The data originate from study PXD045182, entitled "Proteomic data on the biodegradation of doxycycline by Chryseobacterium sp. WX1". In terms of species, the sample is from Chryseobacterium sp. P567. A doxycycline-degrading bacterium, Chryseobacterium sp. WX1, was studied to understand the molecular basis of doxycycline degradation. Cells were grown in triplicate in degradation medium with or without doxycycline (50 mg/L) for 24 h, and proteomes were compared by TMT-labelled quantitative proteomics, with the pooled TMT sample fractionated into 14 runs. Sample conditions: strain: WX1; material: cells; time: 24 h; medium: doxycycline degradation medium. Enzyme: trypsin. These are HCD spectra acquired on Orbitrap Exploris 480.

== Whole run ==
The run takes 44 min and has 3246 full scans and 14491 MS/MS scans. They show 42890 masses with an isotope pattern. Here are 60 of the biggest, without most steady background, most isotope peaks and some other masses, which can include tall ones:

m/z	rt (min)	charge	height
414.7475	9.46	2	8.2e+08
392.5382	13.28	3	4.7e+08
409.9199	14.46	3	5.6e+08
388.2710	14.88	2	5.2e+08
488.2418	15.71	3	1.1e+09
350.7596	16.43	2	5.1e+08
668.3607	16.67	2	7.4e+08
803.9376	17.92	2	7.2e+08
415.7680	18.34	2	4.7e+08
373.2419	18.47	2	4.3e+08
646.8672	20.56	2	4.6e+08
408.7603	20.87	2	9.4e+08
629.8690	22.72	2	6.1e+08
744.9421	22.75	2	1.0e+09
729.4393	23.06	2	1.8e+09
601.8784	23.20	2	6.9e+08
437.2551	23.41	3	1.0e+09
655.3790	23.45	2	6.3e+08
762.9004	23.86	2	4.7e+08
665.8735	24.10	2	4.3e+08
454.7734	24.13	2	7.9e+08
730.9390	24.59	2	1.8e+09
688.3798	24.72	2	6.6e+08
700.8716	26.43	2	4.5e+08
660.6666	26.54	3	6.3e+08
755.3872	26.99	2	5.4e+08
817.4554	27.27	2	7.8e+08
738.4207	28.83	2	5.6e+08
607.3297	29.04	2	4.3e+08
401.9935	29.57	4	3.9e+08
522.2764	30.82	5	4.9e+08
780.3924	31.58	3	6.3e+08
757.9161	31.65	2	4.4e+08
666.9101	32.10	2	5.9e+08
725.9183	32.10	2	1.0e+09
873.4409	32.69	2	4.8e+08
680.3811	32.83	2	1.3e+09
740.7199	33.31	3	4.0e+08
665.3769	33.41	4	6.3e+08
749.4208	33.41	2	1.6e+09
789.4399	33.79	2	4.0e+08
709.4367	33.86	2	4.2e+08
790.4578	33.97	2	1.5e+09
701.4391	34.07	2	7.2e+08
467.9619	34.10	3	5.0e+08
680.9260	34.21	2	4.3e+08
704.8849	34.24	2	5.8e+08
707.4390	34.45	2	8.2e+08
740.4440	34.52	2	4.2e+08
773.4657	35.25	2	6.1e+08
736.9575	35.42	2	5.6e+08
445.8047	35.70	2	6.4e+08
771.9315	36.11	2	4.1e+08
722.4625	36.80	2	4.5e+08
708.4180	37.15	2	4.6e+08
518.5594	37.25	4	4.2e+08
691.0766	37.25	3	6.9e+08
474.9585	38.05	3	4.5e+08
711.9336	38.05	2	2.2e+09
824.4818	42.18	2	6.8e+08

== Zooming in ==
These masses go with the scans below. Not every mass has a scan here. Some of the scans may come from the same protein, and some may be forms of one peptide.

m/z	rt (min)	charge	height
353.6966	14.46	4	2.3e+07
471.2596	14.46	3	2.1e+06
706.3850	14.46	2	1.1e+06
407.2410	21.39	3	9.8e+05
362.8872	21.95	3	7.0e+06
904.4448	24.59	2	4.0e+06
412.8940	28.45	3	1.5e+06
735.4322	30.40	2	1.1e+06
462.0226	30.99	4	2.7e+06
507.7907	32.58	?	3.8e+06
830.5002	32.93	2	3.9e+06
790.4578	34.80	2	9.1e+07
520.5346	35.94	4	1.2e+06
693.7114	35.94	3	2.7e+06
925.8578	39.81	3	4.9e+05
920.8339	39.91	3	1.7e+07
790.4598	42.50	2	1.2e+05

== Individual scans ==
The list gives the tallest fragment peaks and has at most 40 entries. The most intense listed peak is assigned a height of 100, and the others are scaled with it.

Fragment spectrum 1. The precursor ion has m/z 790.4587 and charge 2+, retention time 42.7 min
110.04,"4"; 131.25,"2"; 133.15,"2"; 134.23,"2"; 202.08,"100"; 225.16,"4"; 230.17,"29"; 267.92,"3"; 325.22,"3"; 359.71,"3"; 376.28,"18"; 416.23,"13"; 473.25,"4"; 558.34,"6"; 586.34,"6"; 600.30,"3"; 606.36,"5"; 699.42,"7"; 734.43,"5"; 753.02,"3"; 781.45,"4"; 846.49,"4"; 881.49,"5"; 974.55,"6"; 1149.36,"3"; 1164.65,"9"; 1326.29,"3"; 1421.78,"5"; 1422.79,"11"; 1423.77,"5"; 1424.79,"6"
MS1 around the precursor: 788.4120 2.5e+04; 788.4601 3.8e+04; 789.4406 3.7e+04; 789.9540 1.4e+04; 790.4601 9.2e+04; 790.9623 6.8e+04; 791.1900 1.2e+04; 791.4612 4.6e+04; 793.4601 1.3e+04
Peptide call: (+229.16)-ADGLIFQTEK(+229.16)
Reliability: near certain, 99%
What each peak is:
whole tag 230.17
y_1 376.28
b_2 416.23
b_5 699.42
b_4 586.34
a_4 558.34
b_7 974.55
y_5 881.49
y_4 734.43
y_3 606.36
b_6 846.49
precursor-H2O++ 781.45
b_3 473.25

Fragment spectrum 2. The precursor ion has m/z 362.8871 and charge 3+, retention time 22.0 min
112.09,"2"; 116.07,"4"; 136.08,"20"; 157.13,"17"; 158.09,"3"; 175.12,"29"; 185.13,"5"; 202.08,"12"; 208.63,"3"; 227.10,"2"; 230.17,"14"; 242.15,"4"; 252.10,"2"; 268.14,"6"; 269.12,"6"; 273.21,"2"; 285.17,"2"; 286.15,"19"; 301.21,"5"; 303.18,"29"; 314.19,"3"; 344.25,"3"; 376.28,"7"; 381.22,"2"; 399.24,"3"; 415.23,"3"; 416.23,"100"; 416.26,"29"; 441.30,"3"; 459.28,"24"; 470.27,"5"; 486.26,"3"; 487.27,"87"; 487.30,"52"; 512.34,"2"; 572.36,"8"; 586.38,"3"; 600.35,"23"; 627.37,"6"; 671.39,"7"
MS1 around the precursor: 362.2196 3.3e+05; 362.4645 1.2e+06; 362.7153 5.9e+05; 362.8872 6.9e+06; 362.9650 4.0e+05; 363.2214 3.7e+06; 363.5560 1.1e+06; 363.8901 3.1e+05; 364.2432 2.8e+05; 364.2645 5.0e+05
Peptide call: (+229.16)-ADAIALQR
Reliability: near certain, 99%
What each peak is:
b_2 416.23
b_3 487.27
y_4 487.30
y_3 416.26
y_2 303.18
y_1 175.12
a_3 459.28
b_4 600.35
y_2-NH3 286.15
int(AI-CO) 157.13
whole tag 230.17
a_4 572.36
b_5 671.39
int(AI) 185.13
b_1 301.21
y_4-NH3 470.27
int(LQ) 242.15
y_1-NH3 158.09
y_3-NH3 399.24
y_3++ 208.63
R-NH3 immonium 112.09
y_2-H2O 285.17
a_1 273.21

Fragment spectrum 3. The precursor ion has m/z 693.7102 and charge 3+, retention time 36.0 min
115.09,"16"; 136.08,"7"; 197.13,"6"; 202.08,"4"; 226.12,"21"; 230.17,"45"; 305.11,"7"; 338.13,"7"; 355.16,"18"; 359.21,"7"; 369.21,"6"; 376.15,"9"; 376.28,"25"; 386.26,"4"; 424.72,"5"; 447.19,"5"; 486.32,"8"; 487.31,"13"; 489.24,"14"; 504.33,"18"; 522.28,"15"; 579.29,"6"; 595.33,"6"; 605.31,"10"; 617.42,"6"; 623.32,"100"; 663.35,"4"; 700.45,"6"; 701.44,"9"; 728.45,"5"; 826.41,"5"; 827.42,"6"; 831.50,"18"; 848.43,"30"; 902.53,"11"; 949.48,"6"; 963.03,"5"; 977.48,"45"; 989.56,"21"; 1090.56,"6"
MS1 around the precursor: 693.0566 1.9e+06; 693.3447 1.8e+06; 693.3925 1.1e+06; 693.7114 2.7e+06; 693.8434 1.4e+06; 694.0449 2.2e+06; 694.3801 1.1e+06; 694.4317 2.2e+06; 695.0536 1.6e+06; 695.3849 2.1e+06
Peptide call: (+229.16)-EYTPQEISAMT(-18.01)LQK(+229.16)
Reliability: very likely, 90%
What each peak is:
b_3 623.32
b_6 977.48
whole tag 230.17
b_5 848.43
y_1 376.28
int(PQ) 226.12
y_7 989.56
int(PQE) 355.16
y_5 831.50
y_2 504.33
b_2 522.28
y_2-NH3 487.31
y_6 902.53
b_3-H2O 605.31
y_2-H2O 486.32
b_1 359.21
Y immonium 136.08
y_4 700.45
a_6 949.48
a_3 595.33
b_7 1090.56
y_3 617.42
int(T(-18.01)L) 197.13

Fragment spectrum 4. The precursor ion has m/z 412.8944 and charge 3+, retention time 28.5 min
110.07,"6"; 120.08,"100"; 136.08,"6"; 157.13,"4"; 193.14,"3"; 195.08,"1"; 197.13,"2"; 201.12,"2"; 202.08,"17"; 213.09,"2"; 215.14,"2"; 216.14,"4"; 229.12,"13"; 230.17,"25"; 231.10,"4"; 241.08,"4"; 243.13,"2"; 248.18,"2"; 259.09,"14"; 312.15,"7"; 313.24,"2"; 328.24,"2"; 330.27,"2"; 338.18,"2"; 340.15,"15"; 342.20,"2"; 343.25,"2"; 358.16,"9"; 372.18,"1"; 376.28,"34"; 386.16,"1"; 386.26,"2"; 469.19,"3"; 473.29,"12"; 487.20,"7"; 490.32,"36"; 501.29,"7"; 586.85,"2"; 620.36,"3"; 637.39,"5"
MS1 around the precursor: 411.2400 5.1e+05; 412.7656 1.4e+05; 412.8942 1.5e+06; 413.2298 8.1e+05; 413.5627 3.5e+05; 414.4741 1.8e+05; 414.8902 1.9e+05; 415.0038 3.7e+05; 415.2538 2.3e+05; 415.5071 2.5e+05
Peptide call: EEVEIFNK(+229.16)
Reliability: near certain, 99%
What each peak is:
F immonium 120.08
y_2 490.32
y_1 376.28
whole tag 230.17
b_3-H2O 340.15
b_2 259.09
int(EV) 229.12
y_2-NH3 473.29
b_3 358.16
b_4 487.20
y_3 637.39
b_2-H2O 241.08
a_2 231.10
y_3-NH3 620.36
b_4-H2O 469.19
int(EV-CO) 201.12
int(EI-CO) 215.14
int(EI) 243.13
int(VEI) 342.20

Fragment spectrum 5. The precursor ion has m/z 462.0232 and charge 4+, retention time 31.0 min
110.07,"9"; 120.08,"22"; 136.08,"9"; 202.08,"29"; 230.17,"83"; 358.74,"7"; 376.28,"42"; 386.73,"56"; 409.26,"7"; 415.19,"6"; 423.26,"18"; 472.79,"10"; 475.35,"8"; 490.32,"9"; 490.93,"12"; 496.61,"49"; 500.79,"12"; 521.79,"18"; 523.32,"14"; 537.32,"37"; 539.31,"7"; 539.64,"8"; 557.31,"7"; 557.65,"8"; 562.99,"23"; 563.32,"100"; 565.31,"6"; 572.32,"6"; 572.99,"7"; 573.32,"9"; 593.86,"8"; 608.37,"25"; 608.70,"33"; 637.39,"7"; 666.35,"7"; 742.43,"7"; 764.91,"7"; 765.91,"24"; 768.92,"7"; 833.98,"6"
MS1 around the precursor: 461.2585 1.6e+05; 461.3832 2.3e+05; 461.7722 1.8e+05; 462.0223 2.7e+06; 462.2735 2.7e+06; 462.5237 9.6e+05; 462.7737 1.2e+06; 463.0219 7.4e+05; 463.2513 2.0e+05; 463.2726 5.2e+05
Peptide call: no peptide assigned

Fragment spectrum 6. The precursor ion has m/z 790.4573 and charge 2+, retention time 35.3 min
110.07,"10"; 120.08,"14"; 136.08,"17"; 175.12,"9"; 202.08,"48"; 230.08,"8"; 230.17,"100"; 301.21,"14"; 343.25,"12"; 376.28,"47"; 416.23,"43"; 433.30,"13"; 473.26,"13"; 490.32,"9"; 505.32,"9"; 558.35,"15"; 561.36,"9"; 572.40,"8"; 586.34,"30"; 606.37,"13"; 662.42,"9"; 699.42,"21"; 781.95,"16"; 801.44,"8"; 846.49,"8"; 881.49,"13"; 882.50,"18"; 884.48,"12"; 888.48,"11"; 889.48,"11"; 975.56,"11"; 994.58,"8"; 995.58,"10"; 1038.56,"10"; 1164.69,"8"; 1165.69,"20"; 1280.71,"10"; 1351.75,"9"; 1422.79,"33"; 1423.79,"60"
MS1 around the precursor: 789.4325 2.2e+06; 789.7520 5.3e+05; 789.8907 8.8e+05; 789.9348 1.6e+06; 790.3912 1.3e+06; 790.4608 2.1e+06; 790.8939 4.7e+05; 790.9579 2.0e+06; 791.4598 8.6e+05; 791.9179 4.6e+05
The same precursor as scan 1, but 7 min earlier. Shared peaks include that scan's b_2, b_3, b_4, b_5, b_6, y_1, y_3 and y_5.
Peptide call: (+229.16)-ADGLIFQTEK(+229.16)
Reliability: near certain, 99%
What each peak is:
whole tag 230.17
y_1 376.28
b_2 416.23
b_4 586.34
b_5 699.42
precursor-NH3++ 781.95
a_4 558.35
F immonium 120.08
b_1 301.21
b_3 473.26
y_3 606.37
y_5 881.49
y_6 M+1 995.58
y_2 505.32
b_6 846.49
y_6 994.58
y_8 1164.69

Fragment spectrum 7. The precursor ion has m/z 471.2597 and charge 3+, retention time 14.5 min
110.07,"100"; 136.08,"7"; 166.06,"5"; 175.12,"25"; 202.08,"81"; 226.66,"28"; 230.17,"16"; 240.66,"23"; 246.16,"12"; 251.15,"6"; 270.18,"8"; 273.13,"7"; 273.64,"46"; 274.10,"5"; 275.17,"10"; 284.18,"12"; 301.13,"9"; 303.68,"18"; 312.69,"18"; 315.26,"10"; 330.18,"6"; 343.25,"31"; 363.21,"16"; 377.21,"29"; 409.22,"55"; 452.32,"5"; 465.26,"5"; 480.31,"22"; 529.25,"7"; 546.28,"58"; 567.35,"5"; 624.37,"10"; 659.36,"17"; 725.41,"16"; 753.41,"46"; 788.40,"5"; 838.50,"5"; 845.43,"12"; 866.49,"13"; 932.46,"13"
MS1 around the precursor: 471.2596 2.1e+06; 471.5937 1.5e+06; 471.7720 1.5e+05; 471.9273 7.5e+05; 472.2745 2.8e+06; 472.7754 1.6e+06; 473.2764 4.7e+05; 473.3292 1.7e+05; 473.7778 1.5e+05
Peptide call: (+229.16)-LHSGEIHYAR
Reliability: near certain, 99%
What each peak is:
H immonium 110.07
y_4 546.28
y_3 409.22
y_4++ 273.64
b_5 753.41
b_1 343.25
b_5++ 377.21
y_1 175.12
b_2++ 240.66
b_2 480.31
b_4++ 312.69
b_4-H2O++ 303.68
y_5 659.36
a_5 725.41
whole tag 230.17
y_8 932.46
b_6 866.49
y_7 845.43
y_2 246.16
b_3++ 284.18
b_3-H2O++ 275.17
b_4 624.37
a_1 315.26
int(HY) 301.13
y_4-NH3 529.25
Y immonium 136.08
int(HY-CO) 273.13
y_5++ 330.18
int(IH) 251.15
b_3 567.35
y_6 788.40
a_2 452.32
a_6 838.50
int(SGE) 274.10
precursor-H2O+++ 465.26

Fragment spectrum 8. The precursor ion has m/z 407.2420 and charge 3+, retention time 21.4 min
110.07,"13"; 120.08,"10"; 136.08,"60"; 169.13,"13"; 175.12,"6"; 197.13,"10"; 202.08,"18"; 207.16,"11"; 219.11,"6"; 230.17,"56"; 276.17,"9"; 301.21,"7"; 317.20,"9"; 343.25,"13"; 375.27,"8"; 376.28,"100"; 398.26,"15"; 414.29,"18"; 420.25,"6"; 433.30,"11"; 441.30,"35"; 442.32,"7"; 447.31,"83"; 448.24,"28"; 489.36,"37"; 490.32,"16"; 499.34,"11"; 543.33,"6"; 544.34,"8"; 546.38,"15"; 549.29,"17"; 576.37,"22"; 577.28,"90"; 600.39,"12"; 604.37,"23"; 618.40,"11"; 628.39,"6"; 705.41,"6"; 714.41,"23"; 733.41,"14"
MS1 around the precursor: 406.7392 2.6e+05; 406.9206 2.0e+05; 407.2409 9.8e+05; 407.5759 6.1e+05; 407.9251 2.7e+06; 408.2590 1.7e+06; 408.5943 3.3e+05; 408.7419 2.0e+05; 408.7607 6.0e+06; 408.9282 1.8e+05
Peptide call: (+229.16)-SMEPVAK(+229.16)
Reliability: near certain, 98%
What each peak is:
y_1 376.28
b_3 577.28
y_2 447.31
whole tag 230.17
b_2 448.24
a_3 549.29
y_3 546.38
b_1 317.20
a_2 420.25

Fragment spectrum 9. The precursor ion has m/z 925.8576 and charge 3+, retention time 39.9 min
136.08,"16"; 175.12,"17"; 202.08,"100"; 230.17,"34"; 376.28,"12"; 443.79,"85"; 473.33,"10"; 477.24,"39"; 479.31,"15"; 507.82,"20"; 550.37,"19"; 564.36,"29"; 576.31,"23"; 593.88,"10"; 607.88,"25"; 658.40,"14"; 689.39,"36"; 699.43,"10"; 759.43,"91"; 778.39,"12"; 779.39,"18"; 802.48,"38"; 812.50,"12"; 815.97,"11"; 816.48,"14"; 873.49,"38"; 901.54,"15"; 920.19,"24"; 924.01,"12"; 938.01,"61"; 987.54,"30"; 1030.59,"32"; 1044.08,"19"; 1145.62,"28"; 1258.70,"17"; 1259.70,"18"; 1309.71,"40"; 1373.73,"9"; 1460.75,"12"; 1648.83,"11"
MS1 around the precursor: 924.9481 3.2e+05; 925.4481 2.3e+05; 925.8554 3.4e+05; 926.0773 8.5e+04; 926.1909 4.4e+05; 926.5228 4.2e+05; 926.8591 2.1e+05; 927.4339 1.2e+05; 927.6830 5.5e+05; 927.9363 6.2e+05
Peptide call: (+229.16)-ALK(+229.16)DAGLSTSDIDEVILVGGSTR
Reliability: near certain, 99%
What each peak is:
b_11++ 759.43
b_4++ 443.79
b_14++ 938.01
y_5 477.24
b_13++ 873.49
y_8 802.48
y_7 689.39
whole tag 230.17
y_10 1030.59
b_15++ 987.54
b_7++ 564.36
y_11 1145.62
b_8++ 607.88
y_6 576.31
b_6++ 507.82
b_16++ 1044.08
y_12 M+1 1259.70
y_12 1258.70
y_1 175.12
b_5++ 479.31
y_9 901.54
b_12++ M+1 816.48
b_9++ 658.40
y_14 1460.75
y_16 1648.83
b_12++ 815.97
y_13 1373.73

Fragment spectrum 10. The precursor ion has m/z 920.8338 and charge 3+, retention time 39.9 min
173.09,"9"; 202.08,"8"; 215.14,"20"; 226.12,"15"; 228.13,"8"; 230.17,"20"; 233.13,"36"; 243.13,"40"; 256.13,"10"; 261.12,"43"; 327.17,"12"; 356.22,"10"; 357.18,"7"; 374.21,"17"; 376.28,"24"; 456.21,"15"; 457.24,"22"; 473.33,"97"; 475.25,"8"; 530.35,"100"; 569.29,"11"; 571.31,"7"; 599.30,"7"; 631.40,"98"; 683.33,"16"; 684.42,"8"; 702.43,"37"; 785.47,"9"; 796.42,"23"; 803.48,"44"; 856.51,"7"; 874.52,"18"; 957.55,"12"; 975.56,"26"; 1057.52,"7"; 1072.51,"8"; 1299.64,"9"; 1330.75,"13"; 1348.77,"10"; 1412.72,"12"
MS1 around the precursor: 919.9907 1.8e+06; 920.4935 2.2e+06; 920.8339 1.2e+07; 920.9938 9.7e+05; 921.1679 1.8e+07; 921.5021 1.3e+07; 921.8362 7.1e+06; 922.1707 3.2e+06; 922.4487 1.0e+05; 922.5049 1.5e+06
Peptide call: IELSSSPQTEINLPYITATATGPK(+229.16)
Reliability: near certain, 99%
What each peak is:
y_3 530.35
y_4 631.40
y_2 473.33
y_6 803.48
int(PY) 261.12
b_2 243.13
y_5 702.43
int(PY-CO) 233.13
y_8 975.56
y_1 376.28
whole tag 230.17
a_2 215.14
y_7 874.52
int(LPY) 374.21
int(PQTEIN) 683.33
int(PQ) 226.12
int(PQTE) 456.21
y_11-H2O 1330.75
int(PQT) 327.17
b_13 1412.72
y_8-H2O 957.55
int(PQTEI) 569.29
int(TGP) 256.13
y_11 1348.77
b_3 356.22
int(TA) 173.09
y_6-H2O 785.47
b_12 1299.64
int(IN) 228.13
int(PYIT) 475.25
b_10 1072.51
y_5-H2O 684.42
b_6-H2O 599.30
y_7-H2O 856.51
int(EIN) 357.18

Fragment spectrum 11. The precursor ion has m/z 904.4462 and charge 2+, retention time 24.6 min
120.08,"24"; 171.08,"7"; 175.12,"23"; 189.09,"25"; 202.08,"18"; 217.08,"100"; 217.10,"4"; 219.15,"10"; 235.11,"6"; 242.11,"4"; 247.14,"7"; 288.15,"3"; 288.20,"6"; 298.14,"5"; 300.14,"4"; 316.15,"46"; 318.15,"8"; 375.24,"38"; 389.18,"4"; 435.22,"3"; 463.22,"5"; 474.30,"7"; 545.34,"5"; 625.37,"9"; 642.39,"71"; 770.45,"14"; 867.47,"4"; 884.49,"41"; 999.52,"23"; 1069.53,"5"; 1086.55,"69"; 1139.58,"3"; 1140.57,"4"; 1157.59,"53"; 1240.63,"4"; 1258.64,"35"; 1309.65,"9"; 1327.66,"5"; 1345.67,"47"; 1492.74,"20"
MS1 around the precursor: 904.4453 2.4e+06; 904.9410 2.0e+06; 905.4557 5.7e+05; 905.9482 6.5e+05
Peptide call: SEVFSTASDNQPAVSIR
Reliability: near certain, 99%
What each peak is:
b_2 217.08
y_6 642.39
y_10 1086.55
y_11 1157.59
y_13 1345.67
b_3 316.15
y_8 884.49
y_3 375.24
y_12 1258.64
a_2 189.09
F immonium 120.08
y_9 999.52
y_1 175.12
y_14 1492.74
y_7 770.45
int(VF-CO) 219.15
y_6-NH3 625.37
y_4 474.30
int(VF) 247.14
y_2 288.20
int(FS) 235.11
b_4 463.22
y_10-NH3 1069.53
y_13-H2O 1327.66
b_3-H2O 298.14
y_5 545.34
y_8-NH3 867.47
int(FS-H2O) 217.10
y_12-H2O 1240.63
y_11-NH3 1140.57
a_4 435.22
y_11-H2O 1139.58
a_3 288.15

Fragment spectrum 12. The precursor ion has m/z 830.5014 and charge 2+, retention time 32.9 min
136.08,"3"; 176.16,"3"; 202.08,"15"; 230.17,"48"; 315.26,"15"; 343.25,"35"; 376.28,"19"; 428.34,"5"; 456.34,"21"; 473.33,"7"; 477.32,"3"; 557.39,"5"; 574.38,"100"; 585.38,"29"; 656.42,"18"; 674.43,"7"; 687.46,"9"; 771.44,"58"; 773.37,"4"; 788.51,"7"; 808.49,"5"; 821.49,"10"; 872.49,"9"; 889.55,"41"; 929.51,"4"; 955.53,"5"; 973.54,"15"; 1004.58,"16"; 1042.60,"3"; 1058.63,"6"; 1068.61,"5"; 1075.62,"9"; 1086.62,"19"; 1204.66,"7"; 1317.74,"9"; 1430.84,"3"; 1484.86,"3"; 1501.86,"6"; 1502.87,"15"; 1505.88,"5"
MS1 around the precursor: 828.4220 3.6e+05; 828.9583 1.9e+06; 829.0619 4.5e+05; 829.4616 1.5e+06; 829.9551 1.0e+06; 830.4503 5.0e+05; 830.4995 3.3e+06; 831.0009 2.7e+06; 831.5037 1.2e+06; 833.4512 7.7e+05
Peptide call: (+229.16)-LIEAN(+0.98)TTIPTK(+229.16)
Reliability: near certain, 99%
What each peak is:
y_3 574.38
b_5 771.44
whole tag 230.17
y_6 889.55
b_1 343.25
b_3 585.38
b_2 456.34
y_1 376.28
b_8 1086.62
b_4 656.42
y_7 1004.58
b_7 973.54
a_1 315.26
precursor-H2O++ 821.49
b_6 872.49
y_8 1075.62
y_4 687.46
y_10 1317.74
y_9 1204.66
y_5 788.51
a_8 1058.63
a_3 557.39
b_8-H2O 1068.61
b_7-H2O 955.53
a_2 428.34
y_2 477.32

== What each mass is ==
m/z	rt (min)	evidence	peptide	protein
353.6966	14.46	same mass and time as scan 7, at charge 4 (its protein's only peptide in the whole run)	(+229.16)-LHSGEIHYAR	Beta-galactosidase (A0A411DJD6) (rests on one peptide)
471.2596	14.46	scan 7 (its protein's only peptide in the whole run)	(+229.16)-LHSGEIHYAR	Beta-galactosidase (A0A411DJD6) (rests on one peptide)
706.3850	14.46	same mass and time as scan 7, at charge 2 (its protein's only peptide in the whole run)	(+229.16)-LHSGEIHYAR	Beta-galactosidase (A0A411DJD6) (rests on one peptide)
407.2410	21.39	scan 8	(+229.16)-SMEPVAK(+229.16)	dnaK
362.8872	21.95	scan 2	(+229.16)-ADAIALQR	dnaK
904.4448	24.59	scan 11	SEVFSTASDNQPAVSIR	dnaK
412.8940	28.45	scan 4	EEVEIFNK(+229.16)	dnaK
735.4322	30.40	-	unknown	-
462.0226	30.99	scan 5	unknown	-
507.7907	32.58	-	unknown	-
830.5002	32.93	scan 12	(+229.16)-LIEAN(+0.98)TTIPTK(+229.16)	dnaK
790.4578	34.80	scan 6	(+229.16)-ADGLIFQTEK(+229.16)	dnaK
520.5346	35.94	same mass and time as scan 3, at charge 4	(+229.16)-EYTPQEISAMT(-18.01)LQK(+229.16)	dnaK
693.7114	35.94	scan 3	(+229.16)-EYTPQEISAMT(-18.01)LQK(+229.16)	dnaK
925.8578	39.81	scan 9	(+229.16)-ALK(+229.16)DAGLSTSDIDEVILVGGSTR	dnaK
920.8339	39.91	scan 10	IELSSSPQTEINLPYITATATGPK(+229.16)	dnaK
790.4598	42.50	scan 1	(+229.16)-ADGLIFQTEK(+229.16)	dnaK

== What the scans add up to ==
- Scans 1, 2, 3, 4, 6, 8, 9, 10, 11 and 12: 9 peptides of Chaperone protein DnaK (dnaK, A0A411DJJ7, Chryseobacterium indologenes). These scans cover residues 107-120, 248-255, 265-288, 310-339, 405-415, 417-433 and 525-542 of its 632 residues.